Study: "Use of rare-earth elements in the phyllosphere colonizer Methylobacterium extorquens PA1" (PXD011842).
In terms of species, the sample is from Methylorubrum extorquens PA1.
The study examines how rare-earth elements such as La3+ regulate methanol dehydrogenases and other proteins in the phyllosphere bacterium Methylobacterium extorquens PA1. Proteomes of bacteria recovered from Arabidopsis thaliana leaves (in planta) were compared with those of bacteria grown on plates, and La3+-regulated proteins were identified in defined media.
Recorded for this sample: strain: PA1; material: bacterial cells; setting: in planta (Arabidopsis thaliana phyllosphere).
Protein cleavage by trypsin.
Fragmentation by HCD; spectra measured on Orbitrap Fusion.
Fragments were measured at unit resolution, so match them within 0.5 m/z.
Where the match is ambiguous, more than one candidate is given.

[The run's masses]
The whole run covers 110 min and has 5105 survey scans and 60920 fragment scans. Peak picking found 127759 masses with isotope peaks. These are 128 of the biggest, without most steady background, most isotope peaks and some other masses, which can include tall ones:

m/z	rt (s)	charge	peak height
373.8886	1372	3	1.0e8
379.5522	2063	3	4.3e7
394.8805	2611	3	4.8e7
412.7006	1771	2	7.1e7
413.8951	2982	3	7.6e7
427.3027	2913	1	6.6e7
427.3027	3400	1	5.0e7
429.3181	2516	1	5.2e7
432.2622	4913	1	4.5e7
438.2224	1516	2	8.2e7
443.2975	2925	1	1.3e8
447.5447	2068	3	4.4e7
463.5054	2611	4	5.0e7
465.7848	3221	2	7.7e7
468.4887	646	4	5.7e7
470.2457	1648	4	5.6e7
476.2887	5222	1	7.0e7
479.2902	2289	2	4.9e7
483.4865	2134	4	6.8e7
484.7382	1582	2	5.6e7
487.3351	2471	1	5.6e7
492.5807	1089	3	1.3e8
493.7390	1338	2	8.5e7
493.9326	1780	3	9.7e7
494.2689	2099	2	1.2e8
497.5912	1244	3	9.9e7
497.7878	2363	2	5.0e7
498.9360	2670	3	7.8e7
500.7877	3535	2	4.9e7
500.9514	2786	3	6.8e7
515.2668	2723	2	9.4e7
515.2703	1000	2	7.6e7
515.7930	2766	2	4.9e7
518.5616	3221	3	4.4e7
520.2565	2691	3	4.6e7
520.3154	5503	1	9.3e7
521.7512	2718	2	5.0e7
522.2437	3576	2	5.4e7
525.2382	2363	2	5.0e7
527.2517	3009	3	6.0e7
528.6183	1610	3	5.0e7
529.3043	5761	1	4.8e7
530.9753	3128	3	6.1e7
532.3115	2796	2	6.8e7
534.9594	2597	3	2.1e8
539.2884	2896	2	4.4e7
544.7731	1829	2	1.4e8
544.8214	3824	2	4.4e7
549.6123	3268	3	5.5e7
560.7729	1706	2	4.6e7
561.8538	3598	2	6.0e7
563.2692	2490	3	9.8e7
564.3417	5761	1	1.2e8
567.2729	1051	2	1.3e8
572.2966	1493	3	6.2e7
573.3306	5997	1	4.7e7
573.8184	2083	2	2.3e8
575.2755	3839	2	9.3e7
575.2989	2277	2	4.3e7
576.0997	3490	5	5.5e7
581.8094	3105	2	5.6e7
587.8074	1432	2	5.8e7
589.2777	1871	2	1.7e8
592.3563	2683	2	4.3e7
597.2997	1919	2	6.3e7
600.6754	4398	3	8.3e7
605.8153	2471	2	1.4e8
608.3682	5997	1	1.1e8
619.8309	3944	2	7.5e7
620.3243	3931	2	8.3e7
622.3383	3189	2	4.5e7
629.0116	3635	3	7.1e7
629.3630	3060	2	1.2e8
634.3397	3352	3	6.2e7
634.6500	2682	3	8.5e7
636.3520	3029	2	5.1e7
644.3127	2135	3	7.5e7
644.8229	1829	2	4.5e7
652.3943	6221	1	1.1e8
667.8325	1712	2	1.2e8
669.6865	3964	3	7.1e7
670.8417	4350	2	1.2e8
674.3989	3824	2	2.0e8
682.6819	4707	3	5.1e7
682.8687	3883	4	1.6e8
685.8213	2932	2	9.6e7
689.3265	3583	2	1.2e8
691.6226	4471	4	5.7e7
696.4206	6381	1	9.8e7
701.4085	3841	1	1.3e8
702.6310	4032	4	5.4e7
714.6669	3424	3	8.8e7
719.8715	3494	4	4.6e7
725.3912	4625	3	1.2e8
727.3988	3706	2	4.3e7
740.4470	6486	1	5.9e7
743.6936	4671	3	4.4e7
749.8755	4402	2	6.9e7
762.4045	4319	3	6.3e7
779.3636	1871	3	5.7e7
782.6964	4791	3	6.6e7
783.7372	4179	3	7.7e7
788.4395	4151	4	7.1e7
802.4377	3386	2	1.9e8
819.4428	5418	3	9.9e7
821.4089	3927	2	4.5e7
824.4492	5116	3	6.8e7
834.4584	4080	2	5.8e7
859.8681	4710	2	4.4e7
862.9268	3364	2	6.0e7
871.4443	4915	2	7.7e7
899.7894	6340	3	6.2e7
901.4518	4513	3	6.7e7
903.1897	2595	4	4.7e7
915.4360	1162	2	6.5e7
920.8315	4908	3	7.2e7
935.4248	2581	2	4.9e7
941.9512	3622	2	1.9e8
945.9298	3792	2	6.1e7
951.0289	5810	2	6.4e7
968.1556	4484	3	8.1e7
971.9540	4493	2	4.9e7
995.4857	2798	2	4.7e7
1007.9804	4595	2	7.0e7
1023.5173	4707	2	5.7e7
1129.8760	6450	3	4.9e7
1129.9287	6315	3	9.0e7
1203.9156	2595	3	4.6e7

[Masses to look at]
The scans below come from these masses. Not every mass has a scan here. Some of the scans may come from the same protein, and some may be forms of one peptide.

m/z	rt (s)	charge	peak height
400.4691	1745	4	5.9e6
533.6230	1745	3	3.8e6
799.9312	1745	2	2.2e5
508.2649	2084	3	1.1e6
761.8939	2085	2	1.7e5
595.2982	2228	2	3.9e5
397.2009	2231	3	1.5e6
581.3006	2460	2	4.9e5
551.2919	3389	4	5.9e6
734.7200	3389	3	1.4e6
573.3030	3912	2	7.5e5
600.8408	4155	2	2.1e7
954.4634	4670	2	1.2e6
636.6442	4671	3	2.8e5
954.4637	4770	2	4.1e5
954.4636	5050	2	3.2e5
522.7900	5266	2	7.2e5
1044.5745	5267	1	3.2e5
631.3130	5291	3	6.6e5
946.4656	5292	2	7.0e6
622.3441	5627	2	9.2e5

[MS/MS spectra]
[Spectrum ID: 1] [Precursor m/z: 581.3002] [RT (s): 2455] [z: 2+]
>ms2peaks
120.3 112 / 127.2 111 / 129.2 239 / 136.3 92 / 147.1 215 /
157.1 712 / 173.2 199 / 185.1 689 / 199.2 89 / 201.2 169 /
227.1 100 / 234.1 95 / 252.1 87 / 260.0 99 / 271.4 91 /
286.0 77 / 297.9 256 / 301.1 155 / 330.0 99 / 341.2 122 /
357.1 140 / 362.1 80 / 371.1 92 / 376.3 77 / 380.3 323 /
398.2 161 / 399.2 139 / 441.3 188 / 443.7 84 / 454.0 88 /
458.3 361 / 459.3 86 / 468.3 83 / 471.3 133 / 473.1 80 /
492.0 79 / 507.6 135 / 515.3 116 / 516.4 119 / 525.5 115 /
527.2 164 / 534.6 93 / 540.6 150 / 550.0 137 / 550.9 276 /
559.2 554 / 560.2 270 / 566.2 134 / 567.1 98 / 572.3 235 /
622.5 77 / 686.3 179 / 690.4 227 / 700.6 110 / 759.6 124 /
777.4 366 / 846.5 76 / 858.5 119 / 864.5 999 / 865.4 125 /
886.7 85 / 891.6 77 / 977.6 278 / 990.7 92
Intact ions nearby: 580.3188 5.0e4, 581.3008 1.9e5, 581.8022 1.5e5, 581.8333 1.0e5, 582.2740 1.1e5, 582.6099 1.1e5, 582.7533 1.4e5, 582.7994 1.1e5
Hits:
  AIISSMTPGER - 99%
Protein: Signal recognition particle protein (ffh, A0A1S1P2D6, Methylorubrum extorquens)
Fragment assignments:
| m/z | ion |
|---|---|
| 864.5 | y8 |
| 157.1 | a2 or y1-H2O |
| 185.1 | b2 |
| 559.2 | y5 |
| 777.4 | y7 |
| 458.3 | y4 |
| 380.3 | y7-H2O^2+ |
| 977.6 | y9 |
| 560.2 | y5 isotope |
| 572.3 | precursor-H2O^2+ |
| 690.4 | y6 |
| 441.3 | y4-NH3 |
| 686.3 | b7-H2O |
| 865.4 | y8 isotope |
| 858.5 | b9 |
| 459.3 | y4 isotope |
| 846.5 | y8-H2O |

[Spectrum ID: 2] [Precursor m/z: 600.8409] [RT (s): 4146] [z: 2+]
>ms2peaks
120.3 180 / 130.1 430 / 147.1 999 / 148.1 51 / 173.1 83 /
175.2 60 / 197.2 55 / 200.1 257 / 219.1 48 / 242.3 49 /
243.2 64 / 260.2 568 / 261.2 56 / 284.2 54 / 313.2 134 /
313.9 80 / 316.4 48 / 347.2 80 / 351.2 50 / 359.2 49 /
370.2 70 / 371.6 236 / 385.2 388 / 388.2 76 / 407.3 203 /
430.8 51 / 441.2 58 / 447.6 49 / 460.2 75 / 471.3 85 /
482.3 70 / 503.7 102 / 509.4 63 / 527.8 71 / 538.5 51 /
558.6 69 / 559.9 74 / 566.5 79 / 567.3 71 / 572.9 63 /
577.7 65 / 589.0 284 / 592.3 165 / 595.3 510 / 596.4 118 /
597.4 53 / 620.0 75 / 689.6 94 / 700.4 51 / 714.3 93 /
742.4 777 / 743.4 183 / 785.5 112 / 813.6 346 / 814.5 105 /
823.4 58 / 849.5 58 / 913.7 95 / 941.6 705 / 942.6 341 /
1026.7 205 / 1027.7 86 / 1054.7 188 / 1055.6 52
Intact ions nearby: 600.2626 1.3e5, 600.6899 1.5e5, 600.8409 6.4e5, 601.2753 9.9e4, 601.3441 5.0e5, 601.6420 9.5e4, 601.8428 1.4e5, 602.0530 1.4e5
Hits:
  RLDPLFAQIQ - 99%
Protein: Pseudoazurin (KEC54_06190, A0AAX3WJW1, Methylorubrum extorquens)
Fragment assignments:
| m/z | ion |
|---|---|
| 147.1 | y1 |
| 742.4 | b6 |
| 941.6 | b8 |
| 260.2 | y2 |
| 595.3 | b5 |
| 130.1 | y1-NH3 |
| 385.2 | b3 |
| 813.6 | b7 |
| 942.6 | b8 isotope |
| 1026.7 | a9 or y9-H2O |
| 407.3 | b7^2+ |
| 1054.7 | b9 |
| 743.4 | b6 isotope |
| 120.3 | imm(F) |
| 596.4 | b5 isotope |
| 785.5 | a7 |
| 814.5 | b7 isotope |
| 471.3 | b8^2+ |
| 388.2 | y3 |
| 370.2 | y3-H2O |
| 482.3 | b4 |
| 243.2 | y2-NH3 |
| 441.2 | y4-H2O |
| 1055.6 | b9 isotope |

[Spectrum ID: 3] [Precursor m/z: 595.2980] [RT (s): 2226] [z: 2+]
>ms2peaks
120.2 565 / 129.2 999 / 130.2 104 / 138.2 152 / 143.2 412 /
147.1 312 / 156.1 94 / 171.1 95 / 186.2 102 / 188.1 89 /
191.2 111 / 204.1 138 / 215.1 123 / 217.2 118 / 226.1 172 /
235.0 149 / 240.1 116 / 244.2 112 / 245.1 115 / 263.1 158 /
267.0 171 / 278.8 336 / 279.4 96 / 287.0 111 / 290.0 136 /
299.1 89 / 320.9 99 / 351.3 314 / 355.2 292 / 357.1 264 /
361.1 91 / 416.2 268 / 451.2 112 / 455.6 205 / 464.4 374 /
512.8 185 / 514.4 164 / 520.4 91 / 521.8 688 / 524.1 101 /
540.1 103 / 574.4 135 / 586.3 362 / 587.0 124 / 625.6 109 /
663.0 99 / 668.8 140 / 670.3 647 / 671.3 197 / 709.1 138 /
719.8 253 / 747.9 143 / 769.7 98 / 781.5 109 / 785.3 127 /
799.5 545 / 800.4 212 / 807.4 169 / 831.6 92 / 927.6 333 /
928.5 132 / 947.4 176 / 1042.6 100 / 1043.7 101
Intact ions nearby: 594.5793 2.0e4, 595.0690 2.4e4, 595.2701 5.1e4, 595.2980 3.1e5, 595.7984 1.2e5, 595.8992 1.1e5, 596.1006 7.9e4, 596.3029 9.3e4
Hits:
  FDKEGVYGFK - 98%
Protein: Pseudoazurin (KEC54_06190, A0AAX3WJW1, Methylorubrum extorquens)
Fragment assignments:
| m/z | ion |
|---|---|
| 129.2 | y1-H2O |
| 521.8 | y9^2+ |
| 670.3 | y6 |
| 799.5 | y7 |
| 464.4 | y8^2+ |
| 586.3 | precursor-H2O^2+ |
| 927.6 | y8 |
| 351.3 | y3 |
| 147.1 | y1 |
| 800.4 | y7 isotope |
| 671.3 | y6 isotope |
| 514.4 | y4 |
| 263.1 | b2 |
| 928.5 | y8 isotope |
| 245.1 | b2-H2O |
| 781.5 | y7-H2O |
| 1042.6 | y9 |
| 520.4 | b4 |

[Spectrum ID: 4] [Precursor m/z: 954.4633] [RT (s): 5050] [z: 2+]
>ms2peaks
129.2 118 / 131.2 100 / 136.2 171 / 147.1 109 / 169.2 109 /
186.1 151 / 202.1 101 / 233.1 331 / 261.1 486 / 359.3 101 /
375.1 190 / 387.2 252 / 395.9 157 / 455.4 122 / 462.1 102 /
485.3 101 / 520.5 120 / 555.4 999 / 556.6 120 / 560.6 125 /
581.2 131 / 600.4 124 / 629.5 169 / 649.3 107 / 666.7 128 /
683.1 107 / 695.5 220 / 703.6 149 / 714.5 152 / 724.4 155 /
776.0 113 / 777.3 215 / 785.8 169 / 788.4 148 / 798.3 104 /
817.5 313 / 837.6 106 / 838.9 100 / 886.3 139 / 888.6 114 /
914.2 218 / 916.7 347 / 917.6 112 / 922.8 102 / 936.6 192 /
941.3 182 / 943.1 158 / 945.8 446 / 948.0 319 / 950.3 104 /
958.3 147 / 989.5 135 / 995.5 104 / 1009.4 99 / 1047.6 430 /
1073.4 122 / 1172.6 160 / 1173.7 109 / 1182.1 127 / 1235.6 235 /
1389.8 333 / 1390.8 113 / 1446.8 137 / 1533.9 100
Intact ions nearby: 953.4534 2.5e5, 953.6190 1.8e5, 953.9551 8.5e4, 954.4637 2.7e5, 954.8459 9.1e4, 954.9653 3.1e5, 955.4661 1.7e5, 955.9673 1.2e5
Hits:
  M[+15.9949]LNSGPGGMMVFDPALVR - 99%
Protein: Pseudoazurin (KEC54_06190, A0AAX3WJW1, Methylorubrum extorquens)
Fragment assignments:
| m/z | ion |
|---|---|
| 555.4 | y5 |
| 261.1 | b2 |
| 945.8 | precursor-H2O^2+ |
| 1047.6 | y9 |
| 916.7 | y8 |
| 1389.8 | y13 |
| 233.1 | a2 |
| 817.5 | y7 |
| 387.2 | y3 |
| 1235.6 | y11 |
| 695.5 | y13^2+ |
| 375.1 | b3 |
| 1446.8 | y14 |
| 1073.4 | b11-H2O |
| 556.6 | y5 isotope |
| 1390.8 | y13 isotope |
| 917.6 | y8 isotope |
| 462.1 | b4 |
| 1533.9 | y15 |

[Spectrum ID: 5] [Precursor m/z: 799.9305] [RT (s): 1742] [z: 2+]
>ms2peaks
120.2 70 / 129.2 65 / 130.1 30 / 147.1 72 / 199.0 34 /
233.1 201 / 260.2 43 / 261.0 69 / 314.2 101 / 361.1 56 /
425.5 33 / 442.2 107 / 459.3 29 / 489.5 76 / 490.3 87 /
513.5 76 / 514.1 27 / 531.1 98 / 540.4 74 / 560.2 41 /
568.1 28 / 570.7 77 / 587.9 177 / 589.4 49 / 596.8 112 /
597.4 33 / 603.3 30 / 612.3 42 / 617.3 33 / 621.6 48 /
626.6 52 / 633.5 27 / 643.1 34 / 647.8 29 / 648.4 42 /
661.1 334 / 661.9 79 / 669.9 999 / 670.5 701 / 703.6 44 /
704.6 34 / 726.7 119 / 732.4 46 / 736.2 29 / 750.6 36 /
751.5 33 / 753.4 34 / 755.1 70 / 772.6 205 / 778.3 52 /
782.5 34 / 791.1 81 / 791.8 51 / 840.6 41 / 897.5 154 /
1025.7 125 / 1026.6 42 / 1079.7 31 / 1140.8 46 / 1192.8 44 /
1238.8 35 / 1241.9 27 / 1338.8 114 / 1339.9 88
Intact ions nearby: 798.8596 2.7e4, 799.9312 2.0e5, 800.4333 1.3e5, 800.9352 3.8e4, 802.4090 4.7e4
Hits:
  FLPTDKGHNVETIK - 99%
Protein: Pseudoazurin (KEC54_06190, A0AAX3WJW1, Methylorubrum extorquens)
Fragment assignments:
| m/z | ion |
|---|---|
| 669.9 | y12^2+ |
| 661.1 | y12-H2O^2+ |
| 233.1 | a2 |
| 897.5 | y8 |
| 1025.7 | y9 |
| 726.7 | y13^2+ |
| 1338.8 | y12 |
| 442.2 | b4-NH3 |
| 1339.9 | y12 isotope |
| 490.3 | y4 |
| 791.1 | precursor-H2O^2+ |
| 513.5 | y9^2+ |
| 147.1 | y1 |
| 261.0 | b2 |
| 361.1 | y3 |
| 589.4 | y5 |
| 1140.8 | y10 |
| 703.6 | y6 |
| 260.2 | y2 |
| 1026.6 | y9 isotope |
| 840.6 | y7 |
| 459.3 | b4 |

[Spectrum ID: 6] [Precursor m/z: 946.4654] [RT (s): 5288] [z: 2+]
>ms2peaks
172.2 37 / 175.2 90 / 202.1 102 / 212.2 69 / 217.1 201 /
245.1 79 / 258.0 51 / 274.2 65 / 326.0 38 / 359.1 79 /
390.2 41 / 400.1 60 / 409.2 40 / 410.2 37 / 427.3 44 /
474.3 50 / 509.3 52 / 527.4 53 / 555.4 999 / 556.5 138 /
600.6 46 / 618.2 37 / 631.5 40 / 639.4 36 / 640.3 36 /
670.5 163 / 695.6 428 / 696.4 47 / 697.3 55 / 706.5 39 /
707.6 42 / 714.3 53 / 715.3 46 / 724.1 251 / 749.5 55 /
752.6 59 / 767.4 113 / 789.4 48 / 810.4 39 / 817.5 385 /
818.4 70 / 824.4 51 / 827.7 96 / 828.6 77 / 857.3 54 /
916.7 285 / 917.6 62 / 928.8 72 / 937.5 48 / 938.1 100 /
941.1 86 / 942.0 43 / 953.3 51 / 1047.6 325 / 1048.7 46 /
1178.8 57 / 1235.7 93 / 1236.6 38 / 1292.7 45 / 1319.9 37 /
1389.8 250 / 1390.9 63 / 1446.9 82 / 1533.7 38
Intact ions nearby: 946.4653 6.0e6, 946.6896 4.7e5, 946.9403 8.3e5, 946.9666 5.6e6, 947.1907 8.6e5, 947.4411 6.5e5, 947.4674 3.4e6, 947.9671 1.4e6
Against scan 4, this peptide measures about 16.00 Da lighter. The peaks in common include scan 4's y7, y8, y9, y11, y13, y13^2+, y14 and y15. Moved by the same mass: that scan's b2 to 245.1, b3 to 359.1.
Hits:
  MLNSGPGGMMVFDPALVR - 99%
Protein: Pseudoazurin (KEC54_06190, A0AAX3WJW1, Methylorubrum extorquens)
Fragment assignments:
| m/z | ion |
|---|---|
| 555.4 | y5 |
| 695.6 | y13^2+ |
| 817.5 | y7 |
| 1047.6 | y9 |
| 916.7 | y8 |
| 724.1 | y14^2+ |
| 1389.8 | y13 |
| 217.1 | a2 |
| 670.5 | y6 |
| 556.5 | y5 isotope |
| 767.4 | y15^2+ |
| 1235.7 | y11 |
| 175.2 | y1 |
| 1446.9 | y14 |
| 245.1 | b2 |
| 359.1 | b3 |
| 818.4 | y7 isotope |
| 274.2 | y2 |
| 1390.9 | y13 isotope |
| 917.6 | y8 isotope |
| 1178.8 | y10 |
| 697.3 | b8-NH3 |
| 714.3 | b8 |
| 824.4 | y16^2+ |
| 937.5 | precursor-H2O^2+ |
| 1048.7 | y9 isotope |
| 1292.7 | y12 |
| 1236.6 | y11 isotope |
| 1533.7 | y15 |
| 639.4 | b7-H2O |

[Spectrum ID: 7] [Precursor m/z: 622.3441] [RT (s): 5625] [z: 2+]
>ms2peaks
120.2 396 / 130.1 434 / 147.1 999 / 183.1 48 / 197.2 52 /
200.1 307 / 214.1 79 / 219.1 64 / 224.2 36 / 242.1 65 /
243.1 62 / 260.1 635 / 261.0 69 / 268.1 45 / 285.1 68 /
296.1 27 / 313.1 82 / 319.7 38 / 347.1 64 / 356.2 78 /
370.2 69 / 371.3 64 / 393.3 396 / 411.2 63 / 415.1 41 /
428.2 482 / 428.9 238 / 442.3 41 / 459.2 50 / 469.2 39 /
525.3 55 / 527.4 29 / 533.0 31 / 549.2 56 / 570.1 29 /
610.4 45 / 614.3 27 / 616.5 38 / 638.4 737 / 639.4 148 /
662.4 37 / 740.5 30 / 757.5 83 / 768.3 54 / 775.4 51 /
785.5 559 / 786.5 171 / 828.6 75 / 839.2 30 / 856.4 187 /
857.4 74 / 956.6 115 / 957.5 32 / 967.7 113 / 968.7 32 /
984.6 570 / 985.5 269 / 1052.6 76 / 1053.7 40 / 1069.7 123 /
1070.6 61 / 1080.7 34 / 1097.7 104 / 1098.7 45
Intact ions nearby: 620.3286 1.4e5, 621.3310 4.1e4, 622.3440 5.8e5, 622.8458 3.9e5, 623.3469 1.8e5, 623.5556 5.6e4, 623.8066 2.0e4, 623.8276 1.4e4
Against scan 2, this peptide measures about 43.01 Da heavier. Recurring here: that scan's y1 and y2. Moved by the same mass: that scan's b3 to 428.2, b4 to 525.3, b5 to 638.4, b6 to 785.5, b7 to 856.4.
Hits:
  [+43.0058]-RLDPLFAQIQ - 85%
Protein: Pseudoazurin (KEC54_06190, A0AAX3WJW1, Methylorubrum extorquens)
Fragment assignments:
| m/z | ion |
|---|---|
| 147.1 | y1 |
| 638.4 | b5 |
| 260.1 | y2 |
| 984.6 | b8 |
| 785.5 | b6 |
| 428.2 | b3 |
| 120.2 | imm(F) |
| 393.3 | b6^2+ |
| 200.1 | b1 |
| 985.5 | b8 isotope |
| 856.4 | b7 |
| 786.5 | b6 isotope |
| 639.4 | b5 isotope |
| 1069.7 | a9 |
| 956.6 | a8 |
| 967.7 | b8-NH3 |
| 1097.7 | b9 |
| 757.5 | a6 |
| 313.1 | b2 |
| 857.4 | b7 isotope |
| 370.2 | y3-H2O |
| 285.1 | a2 |
| 242.1 | y2-H2O |
| 411.2 | b3-NH3 |
| 525.3 | b4 |
| 768.3 | b6-NH3 |
| 459.2 | y4 |
| 1098.7 | b9 isotope |
| 610.4 | a5 |
| 442.3 | y4-NH3 |
| 1080.7 | b9-NH3 |
| 968.7 | b8-NH3 isotope |
| 296.1 | b2-NH3 |

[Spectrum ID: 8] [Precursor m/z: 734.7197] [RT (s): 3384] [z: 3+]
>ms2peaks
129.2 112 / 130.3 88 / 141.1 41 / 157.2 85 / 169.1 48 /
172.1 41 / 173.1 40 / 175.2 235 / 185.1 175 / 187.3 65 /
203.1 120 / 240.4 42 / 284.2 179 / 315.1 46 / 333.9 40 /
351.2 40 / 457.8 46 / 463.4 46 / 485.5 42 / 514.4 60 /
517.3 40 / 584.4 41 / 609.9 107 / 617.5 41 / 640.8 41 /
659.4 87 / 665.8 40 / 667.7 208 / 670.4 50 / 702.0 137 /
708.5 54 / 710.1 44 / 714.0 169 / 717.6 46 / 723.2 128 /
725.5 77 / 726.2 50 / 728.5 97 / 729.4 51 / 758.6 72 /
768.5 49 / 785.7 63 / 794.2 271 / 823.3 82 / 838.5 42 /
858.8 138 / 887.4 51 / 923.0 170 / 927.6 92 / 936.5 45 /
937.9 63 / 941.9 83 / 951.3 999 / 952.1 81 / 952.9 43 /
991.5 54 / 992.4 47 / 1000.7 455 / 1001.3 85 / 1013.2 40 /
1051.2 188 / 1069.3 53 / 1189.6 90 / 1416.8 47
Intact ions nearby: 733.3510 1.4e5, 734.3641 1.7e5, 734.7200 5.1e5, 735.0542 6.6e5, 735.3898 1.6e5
Against scan 3, the neutral mass is about 1012.56 Da heavier. Shared peaks include that scan's y3, y4 and y8.
Hits:
  TTVGQEAVVKFDKEGVYGFK - 99%
Protein: Pseudoazurin (KEC54_06190, A0AAX3WJW1, Methylorubrum extorquens)
Fragment assignments:
| m/z | ion |
|---|---|
| 951.3 | y17^2+ |
| 1000.7 | y18^2+ |
| 794.2 | y14^2+ |
| 175.2 | a2 |
| 667.7 | y18^3+ |
| 1051.2 | y19^2+ |
| 284.2 | b3-H2O |
| 185.1 | b2-H2O |
| 858.8 | y15^2+ |
| 203.1 | b2 |
| 129.2 | y1-H2O |
| 927.6 | y8 |
| 1189.6 | y10 |
| 659.4 | y11^2+ or a7 |
| 514.4 | y4 |
| 768.5 | b8-H2O |
| 1416.8 | y12 |
| 351.2 | y3 |

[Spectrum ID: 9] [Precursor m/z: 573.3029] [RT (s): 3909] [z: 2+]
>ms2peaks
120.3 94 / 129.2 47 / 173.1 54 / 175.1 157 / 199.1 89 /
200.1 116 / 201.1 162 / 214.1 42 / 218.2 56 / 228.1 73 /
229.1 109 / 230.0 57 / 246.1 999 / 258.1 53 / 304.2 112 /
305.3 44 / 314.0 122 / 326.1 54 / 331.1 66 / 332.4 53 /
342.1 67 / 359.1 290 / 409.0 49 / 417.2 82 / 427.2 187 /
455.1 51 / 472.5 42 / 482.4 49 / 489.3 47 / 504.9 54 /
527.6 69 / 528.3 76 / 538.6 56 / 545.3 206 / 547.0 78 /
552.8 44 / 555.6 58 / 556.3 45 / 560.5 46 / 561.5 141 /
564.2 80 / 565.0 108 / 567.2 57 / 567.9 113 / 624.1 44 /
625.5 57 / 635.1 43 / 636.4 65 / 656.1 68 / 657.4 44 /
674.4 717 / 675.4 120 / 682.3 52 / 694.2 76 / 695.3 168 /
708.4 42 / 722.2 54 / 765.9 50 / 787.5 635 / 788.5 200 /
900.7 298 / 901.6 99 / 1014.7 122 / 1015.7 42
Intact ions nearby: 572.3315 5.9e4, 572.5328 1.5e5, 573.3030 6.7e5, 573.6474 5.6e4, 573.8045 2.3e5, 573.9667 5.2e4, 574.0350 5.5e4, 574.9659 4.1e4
Hits:
  MNIIEQLER - 99%
Protein: Large ribosomal subunit protein bL19 (rplS, A9W963, Methylorubrum extorquens)
Fragment assignments:
| m/z | ion |
|---|---|
| 246.1 | b2 |
| 674.4 | y5 |
| 787.5 | y6 |
| 900.7 | y7 |
| 359.1 | b3 |
| 545.3 | y4 |
| 788.5 | y6 isotope |
| 175.1 | y1 |
| 1014.7 | y8 |
| 675.4 | y5 isotope |
| 304.2 | y2 |
| 229.1 | b2-NH3 |
| 901.6 | y7 isotope |
| 417.2 | y3 |
| 528.3 | y4-NH3 |
| 228.1 | b2-H2O |
| 342.1 | b3-NH3 |
| 218.2 | a2 |
| 657.4 | y5-NH3 |
| 1015.7 | y8 isotope |

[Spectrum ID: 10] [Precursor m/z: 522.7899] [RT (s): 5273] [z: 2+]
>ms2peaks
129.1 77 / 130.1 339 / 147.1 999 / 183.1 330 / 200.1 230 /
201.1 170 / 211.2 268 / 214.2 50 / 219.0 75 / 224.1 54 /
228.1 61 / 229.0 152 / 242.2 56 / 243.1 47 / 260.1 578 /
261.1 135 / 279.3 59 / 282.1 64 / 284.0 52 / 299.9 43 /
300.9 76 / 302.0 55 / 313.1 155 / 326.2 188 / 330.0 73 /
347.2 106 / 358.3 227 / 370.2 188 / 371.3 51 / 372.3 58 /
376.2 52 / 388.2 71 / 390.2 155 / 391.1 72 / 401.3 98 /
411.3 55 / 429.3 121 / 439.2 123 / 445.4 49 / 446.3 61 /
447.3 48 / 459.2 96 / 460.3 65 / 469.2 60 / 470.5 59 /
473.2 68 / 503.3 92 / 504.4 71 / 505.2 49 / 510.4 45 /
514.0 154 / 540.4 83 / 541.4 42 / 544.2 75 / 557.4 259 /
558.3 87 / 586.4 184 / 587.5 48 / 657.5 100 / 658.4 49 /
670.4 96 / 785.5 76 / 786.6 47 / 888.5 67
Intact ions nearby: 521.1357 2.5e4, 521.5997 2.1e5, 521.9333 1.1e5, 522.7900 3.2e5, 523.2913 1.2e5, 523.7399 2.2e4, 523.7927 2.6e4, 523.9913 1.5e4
Relative to scan 2, the neutral mass is about 156.10 Da lighter. Recurring here: scan 2's y1, y2 and y3. Moved by the same mass: scan 2's b3 to 229.0 (b2 here), b4 to 326.2 (b3 here), b5 to 439.2 (b4 here), b6 to 586.4 (b5 here), b7 to 657.5 (b6 here).
Hits:
  LDPLFAQIQ - 99%
Protein: Pseudoazurin (KEC54_06190, A0AAX3WJW1, Methylorubrum extorquens)
Fragment assignments:
| m/z | ion |
|---|---|
| 147.1 | y1 |
| 260.1 | y2 |
| 130.1 | y1-NH3 |
| 211.2 | b2-H2O |
| 326.2 | b3 |
| 370.2 | y3-H2O |
| 586.4 | b5 |
| 514.0 | precursor-H2O^2+ |
| 229.0 | b2 |
| 439.2 | b4 |
| 657.5 | b6 |
| 459.2 | y4 |
| 129.1 | y1-H2O |
| 785.5 | b7 |
| 388.2 | y3 |
| 242.2 | y2-H2O |
| 658.4 | b6 isotope |
| 587.5 | b5 isotope |
| 786.6 | b7 isotope |

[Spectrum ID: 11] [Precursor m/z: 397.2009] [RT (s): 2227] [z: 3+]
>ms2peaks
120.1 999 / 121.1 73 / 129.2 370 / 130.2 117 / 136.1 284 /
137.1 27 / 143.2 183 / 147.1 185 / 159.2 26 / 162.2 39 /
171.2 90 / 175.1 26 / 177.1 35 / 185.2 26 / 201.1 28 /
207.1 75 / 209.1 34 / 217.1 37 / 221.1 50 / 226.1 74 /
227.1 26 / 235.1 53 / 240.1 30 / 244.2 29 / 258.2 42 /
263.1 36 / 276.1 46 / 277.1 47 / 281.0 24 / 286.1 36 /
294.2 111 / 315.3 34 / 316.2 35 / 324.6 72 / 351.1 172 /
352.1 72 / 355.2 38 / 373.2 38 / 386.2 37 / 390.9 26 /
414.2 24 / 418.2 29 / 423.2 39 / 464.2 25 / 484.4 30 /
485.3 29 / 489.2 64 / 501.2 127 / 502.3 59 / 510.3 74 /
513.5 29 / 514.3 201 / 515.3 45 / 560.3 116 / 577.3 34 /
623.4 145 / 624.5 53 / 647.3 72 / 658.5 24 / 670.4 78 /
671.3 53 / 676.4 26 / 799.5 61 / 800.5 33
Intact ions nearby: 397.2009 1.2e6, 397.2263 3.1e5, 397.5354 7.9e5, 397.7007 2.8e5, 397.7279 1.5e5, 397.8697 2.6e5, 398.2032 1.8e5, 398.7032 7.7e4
Same neutral mass as scan 3, at another charge and at about the same time. The peaks in common include that scan's b2, y1, y3, y4, y6 and y8^2+.
Hits:
  FDKEGVYGFK - 99%
Protein: Pseudoazurin (KEC54_06190, A0AAX3WJW1, Methylorubrum extorquens)
Fragment assignments:
| m/z | ion |
|---|---|
| 120.1 | imm(F) |
| 129.2 | y1-H2O |
| 136.1 | imm(Y) |
| 514.3 | y4 |
| 147.1 | y1 |
| 351.1 | y3 |
| 294.2 | y2 |
| 670.4 | y6 |
| 235.1 | a2 |
| 276.1 | y2-H2O |
| 515.3 | y4 isotope |
| 373.2 | b3-H2O |
| 263.1 | b2 |
| 577.3 | b5 |
| 676.4 | b6 |
| 464.2 | y8^2+ |

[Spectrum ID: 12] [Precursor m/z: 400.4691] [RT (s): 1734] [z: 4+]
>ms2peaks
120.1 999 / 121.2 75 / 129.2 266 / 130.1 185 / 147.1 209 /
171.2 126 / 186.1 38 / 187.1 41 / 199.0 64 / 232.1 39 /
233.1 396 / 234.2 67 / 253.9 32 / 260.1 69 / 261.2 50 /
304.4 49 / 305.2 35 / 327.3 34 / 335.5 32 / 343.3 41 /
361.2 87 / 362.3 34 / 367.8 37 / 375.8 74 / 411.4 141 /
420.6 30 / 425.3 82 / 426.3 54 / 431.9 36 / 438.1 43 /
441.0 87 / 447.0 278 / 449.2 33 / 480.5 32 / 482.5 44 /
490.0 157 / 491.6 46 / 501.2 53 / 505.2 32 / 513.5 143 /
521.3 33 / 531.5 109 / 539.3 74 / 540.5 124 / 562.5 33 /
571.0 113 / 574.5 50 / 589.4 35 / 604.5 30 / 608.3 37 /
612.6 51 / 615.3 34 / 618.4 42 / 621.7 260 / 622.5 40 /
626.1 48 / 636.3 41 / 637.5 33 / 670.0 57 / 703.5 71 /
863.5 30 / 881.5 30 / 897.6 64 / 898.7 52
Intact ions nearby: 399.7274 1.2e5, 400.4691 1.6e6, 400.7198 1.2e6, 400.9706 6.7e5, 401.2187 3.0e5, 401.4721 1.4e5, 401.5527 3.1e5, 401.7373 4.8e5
The same neutral mass as scan 5, in a different charge state and at about the same time. The peaks in common include scan 5's y2, y3, y4, y5, y6, y8, y9^2+ and y12^2+.
Hits:
  FLPTDKGHNVETIK - 99%
Protein: Pseudoazurin (KEC54_06190, A0AAX3WJW1, Methylorubrum extorquens)
Fragment assignments:
| m/z | ion |
|---|---|
| 120.1 | imm(F) |
| 233.1 | a2 |
| 447.0 | y12^3+ |
| 129.2 | y1-H2O |
| 621.7 | y11^2+ |
| 147.1 | y1 |
| 490.0 | y4 |
| 513.5 | y9^2+ |
| 571.0 | y10^2+ |
| 361.2 | y3 |
| 703.5 | y6 |
| 260.1 | y2 |
| 897.6 | y8 |
| 670.0 | y12^2+ |
| 589.4 | y5 |

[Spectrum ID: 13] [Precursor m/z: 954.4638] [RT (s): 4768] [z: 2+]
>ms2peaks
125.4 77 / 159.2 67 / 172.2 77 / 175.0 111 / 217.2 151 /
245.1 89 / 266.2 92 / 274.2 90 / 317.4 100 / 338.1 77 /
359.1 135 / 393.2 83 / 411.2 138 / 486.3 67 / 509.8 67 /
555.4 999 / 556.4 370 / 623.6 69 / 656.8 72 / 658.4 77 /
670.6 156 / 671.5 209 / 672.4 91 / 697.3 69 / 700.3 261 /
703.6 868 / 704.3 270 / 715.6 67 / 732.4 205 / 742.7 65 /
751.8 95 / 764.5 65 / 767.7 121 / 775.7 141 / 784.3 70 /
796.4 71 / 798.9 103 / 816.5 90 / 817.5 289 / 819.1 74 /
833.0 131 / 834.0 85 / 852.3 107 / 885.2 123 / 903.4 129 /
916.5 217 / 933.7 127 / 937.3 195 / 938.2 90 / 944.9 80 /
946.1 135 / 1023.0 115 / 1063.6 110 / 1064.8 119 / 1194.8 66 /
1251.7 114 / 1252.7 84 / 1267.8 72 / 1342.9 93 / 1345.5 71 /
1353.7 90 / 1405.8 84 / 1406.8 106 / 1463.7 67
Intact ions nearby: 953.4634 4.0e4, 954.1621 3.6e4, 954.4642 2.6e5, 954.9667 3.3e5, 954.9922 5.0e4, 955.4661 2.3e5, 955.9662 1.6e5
Same precursor as scan 4, but 5 min earlier. A modification may sit on another residue here, which would move the fragments between the two sites. Recurring here: that scan's y5, y7 and y8.
Hits:
  MLNSGPGGMM[+15.9949]VFDPALVR - 95%
  MLNSGPGGM[+15.9949]MVFDPALVR - 5%
The fragments leave the site open.
Protein: Pseudoazurin (KEC54_06190, A0AAX3WJW1, Methylorubrum extorquens)
Fragment assignments for the first candidate:
| m/z | ion |
|---|---|
| 555.4 | y5 |
| 703.6 | y13^2+ |
| 556.4 | y5 isotope |
| 817.5 | y7 |
| 916.5 | y8 |
| 670.6 | y6 |
| 217.2 | a2 |
| 775.7 | y15^2+ |
| 359.1 | b3 |
| 1251.7 | y11 |
| 175.0 | y1 |
| 1063.6 | y9 |
| 274.2 | y2 |
| 1353.7 | b13 |
| 245.1 | b2 |
| 1252.7 | y11 isotope |
| 1405.8 | y13 |
| 697.3 | b8-NH3 |
| 486.3 | b5-NH3 |
| 1194.8 | y10 |

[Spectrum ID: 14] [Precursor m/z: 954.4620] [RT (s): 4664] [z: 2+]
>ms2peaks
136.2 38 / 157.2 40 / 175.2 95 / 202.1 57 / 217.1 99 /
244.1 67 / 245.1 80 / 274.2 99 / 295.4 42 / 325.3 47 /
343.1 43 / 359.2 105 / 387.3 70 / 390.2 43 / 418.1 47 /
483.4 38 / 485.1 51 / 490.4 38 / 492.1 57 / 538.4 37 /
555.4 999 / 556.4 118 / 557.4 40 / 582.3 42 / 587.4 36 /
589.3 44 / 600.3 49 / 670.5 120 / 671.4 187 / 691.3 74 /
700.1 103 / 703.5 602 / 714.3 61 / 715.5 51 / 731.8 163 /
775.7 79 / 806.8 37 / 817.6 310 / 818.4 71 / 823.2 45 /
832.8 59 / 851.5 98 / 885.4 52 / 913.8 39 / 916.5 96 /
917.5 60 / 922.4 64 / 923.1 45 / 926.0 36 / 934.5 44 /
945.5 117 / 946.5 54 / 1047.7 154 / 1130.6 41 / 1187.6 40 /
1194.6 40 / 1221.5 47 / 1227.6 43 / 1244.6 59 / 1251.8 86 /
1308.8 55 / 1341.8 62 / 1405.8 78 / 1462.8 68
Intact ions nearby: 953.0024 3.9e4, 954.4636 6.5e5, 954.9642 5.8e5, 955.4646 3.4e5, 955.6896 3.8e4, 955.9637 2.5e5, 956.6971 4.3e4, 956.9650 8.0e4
The same precursor as scan 4, but 6 min earlier. A modification may sit on another residue here, which would move the fragments between the two sites. Shared peaks include that scan's y3, y5, y7, y8 and y9.
Hits:
  MLNSGPGGM[+15.9949]MVFDPALVR - 90%
  MLNSGPGGMM[+15.9949]VFDPALVR - 10%
The fragments leave the site open.
Protein: Pseudoazurin (KEC54_06190, A0AAX3WJW1, Methylorubrum extorquens)
Fragment assignments for the first candidate:
| m/z | ion |
|---|---|
| 555.4 | y5 |
| 703.5 | y13^2+ |
| 817.6 | y7 |
| 731.8 | y14^2+ |
| 1047.7 | y9 |
| 670.5 | y6 |
| 556.4 | y5 isotope |
| 945.5 | precursor-H2O^2+ |
| 359.2 | b3 |
| 274.2 | y2 |
| 217.1 | a2 |
| 916.5 | y8 |
| 175.2 | y1 |
| 1251.8 | y11 |
| 245.1 | b2 |
| 775.7 | y15^2+ |
| 1405.8 | y13 |
| 818.4 | y7 isotope |
| 387.3 | y3 |
| 1462.8 | y14 |
| 714.3 | b8 |
| 917.5 | y8 isotope |
| 1308.8 | y12 |
| 600.3 | b6 |
| 1221.5 | b12-NH3 |
| 582.3 | b6-H2O |
| 157.2 | y1-H2O |
| 1194.6 | y10 |
| 538.4 | y5-NH3 |

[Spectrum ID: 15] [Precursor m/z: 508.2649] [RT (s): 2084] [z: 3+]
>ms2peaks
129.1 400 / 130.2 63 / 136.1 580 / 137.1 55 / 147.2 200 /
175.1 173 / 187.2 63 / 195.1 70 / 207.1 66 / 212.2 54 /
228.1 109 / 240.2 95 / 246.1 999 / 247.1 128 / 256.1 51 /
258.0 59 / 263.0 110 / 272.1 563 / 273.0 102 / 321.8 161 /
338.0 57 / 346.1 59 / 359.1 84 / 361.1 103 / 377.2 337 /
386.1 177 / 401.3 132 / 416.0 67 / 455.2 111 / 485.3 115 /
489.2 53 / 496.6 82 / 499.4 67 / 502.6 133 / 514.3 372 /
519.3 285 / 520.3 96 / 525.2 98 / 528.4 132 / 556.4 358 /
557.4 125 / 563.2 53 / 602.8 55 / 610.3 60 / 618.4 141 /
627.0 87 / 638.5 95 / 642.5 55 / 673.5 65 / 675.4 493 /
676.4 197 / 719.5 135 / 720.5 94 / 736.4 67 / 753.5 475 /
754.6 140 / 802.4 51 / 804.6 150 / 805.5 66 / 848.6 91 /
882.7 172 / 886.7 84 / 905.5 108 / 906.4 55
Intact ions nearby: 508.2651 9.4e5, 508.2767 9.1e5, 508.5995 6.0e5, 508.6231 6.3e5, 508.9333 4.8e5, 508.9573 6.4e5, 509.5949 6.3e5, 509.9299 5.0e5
Hits:
  TRVQAYEGVC[+57.0215]IAR - 99%
Protein: Large ribosomal subunit protein bL19 (rplS, A9W963, Methylorubrum extorquens)
Fragment assignments:
| m/z | ion |
|---|---|
| 246.1 | y2 |
| 136.1 | imm(Y) |
| 675.4 | y6 |
| 556.4 | b5 |
| 519.3 | y4 |
| 676.4 | y6 isotope |
| 175.1 | y1 |
| 804.6 | y7 |
| 618.4 | y5 |
| 719.5 | b6 |
| 528.4 | a5 |
| 557.4 | b5 isotope |
| 485.3 | b4 |
| 905.5 | b8 |
| 520.3 | y4 isotope |
| 240.2 | b2-H2O |
| 848.6 | b7 |
| 359.1 | y3 |
| 805.5 | y7 isotope |
| 906.4 | b8 isotope |

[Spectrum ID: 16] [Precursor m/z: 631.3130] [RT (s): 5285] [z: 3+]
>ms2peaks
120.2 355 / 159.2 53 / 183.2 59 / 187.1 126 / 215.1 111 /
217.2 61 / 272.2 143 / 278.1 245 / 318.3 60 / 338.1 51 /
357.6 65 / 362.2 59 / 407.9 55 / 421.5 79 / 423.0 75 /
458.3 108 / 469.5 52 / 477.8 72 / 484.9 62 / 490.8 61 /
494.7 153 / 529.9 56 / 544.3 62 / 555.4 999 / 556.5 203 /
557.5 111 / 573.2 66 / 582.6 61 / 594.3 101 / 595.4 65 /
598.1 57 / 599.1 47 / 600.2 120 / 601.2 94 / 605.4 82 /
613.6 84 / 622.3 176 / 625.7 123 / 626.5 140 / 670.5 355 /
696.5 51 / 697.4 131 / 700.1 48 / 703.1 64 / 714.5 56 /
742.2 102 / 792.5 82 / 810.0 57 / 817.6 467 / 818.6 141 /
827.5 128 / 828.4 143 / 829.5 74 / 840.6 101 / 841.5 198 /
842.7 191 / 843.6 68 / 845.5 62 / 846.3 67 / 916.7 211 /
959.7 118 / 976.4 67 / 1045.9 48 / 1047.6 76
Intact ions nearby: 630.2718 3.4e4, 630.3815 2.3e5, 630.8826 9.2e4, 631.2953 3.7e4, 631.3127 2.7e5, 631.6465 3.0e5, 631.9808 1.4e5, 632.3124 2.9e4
The same neutral mass as scan 6, in a different charge state and at about the same time. Recurring here: that scan's b8, y5, y6, y7, y8 and y9.
Hits:
  MLNSGPGGMMVFDPALVR - 90%
Protein: Pseudoazurin (KEC54_06190, A0AAX3WJW1, Methylorubrum extorquens)
Fragment assignments:
| m/z | ion |
|---|---|
| 555.4 | y5 |
| 817.6 | y7 |
| 670.5 | y6 |
| 120.2 | imm(F) |
| 916.7 | y8 |
| 556.5 | y5 isotope |
| 818.6 | y7 isotope |
| 697.4 | b8-NH3 |
| 625.7 | precursor-H2O^3+ |
| 600.2 | b6 |
| 458.3 | y4 |
| 1047.6 | y9 |
| 976.4 | b10 |
| 845.5 | b9 |
| 217.2 | a2 |
| 810.0 | b16^2+ |
| 714.5 | b8 |

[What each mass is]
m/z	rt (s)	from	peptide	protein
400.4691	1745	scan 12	FLPTDKGHNVETIK	Pseudoazurin (A0AAX3WJW1)
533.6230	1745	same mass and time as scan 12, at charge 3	FLPTDKGHNVETIK	Pseudoazurin (A0AAX3WJW1)
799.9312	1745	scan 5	FLPTDKGHNVETIK	Pseudoazurin (A0AAX3WJW1)
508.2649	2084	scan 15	TRVQAYEGVC[+57.0215]IAR	rplS
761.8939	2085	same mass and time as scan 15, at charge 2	TRVQAYEGVC[+57.0215]IAR	rplS
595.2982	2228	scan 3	FDKEGVYGFK	Pseudoazurin (A0AAX3WJW1)
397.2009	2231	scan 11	FDKEGVYGFK	Pseudoazurin (A0AAX3WJW1)
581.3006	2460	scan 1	AIISSMTPGER	ffh
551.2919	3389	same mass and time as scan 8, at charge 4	TTVGQEAVVKFDKEGVYGFK	Pseudoazurin (A0AAX3WJW1)
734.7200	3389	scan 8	TTVGQEAVVKFDKEGVYGFK	Pseudoazurin (A0AAX3WJW1)
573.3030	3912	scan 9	MNIIEQLER	rplS
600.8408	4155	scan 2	RLDPLFAQIQ	Pseudoazurin (A0AAX3WJW1)
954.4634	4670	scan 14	MLNSGPGGM[+15.9949]MVFDPALVR (site uncertain)	Pseudoazurin (A0AAX3WJW1)
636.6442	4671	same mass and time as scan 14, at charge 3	MLNSGPGGM[+15.9949]MVFDPALVR (site uncertain)	Pseudoazurin (A0AAX3WJW1)
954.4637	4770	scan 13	MLNSGPGGMM[+15.9949]VFDPALVR (site uncertain)	Pseudoazurin (A0AAX3WJW1)
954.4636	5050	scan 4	M[+15.9949]LNSGPGGMMVFDPALVR	Pseudoazurin (A0AAX3WJW1)
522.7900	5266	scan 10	LDPLFAQIQ	Pseudoazurin (A0AAX3WJW1)
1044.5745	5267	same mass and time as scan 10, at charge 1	LDPLFAQIQ	Pseudoazurin (A0AAX3WJW1)
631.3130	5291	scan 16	MLNSGPGGMMVFDPALVR	Pseudoazurin (A0AAX3WJW1)
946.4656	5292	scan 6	MLNSGPGGMMVFDPALVR	Pseudoazurin (A0AAX3WJW1)
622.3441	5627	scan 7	[+43.0058]-RLDPLFAQIQ	Pseudoazurin (A0AAX3WJW1)

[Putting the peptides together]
- Scans 2, 3, 4, 5, 6, 7, 8, 10, 11, 12, 13, 14 and 16: 6 peptides of Pseudoazurin (KEC54_06190, A0AAX3WJW1, Methylorubrum extorquens). These scans cover residues 32-49, 58-71, 83-102 and 139-148 of its 148 residues.
- Scans 9 and 15: 2 peptides of Large ribosomal subunit protein bL19 (rplS, A9W963, Methylorubrum extorquens). These scans cover residues 1-9 and 40-52 of its 134 residues.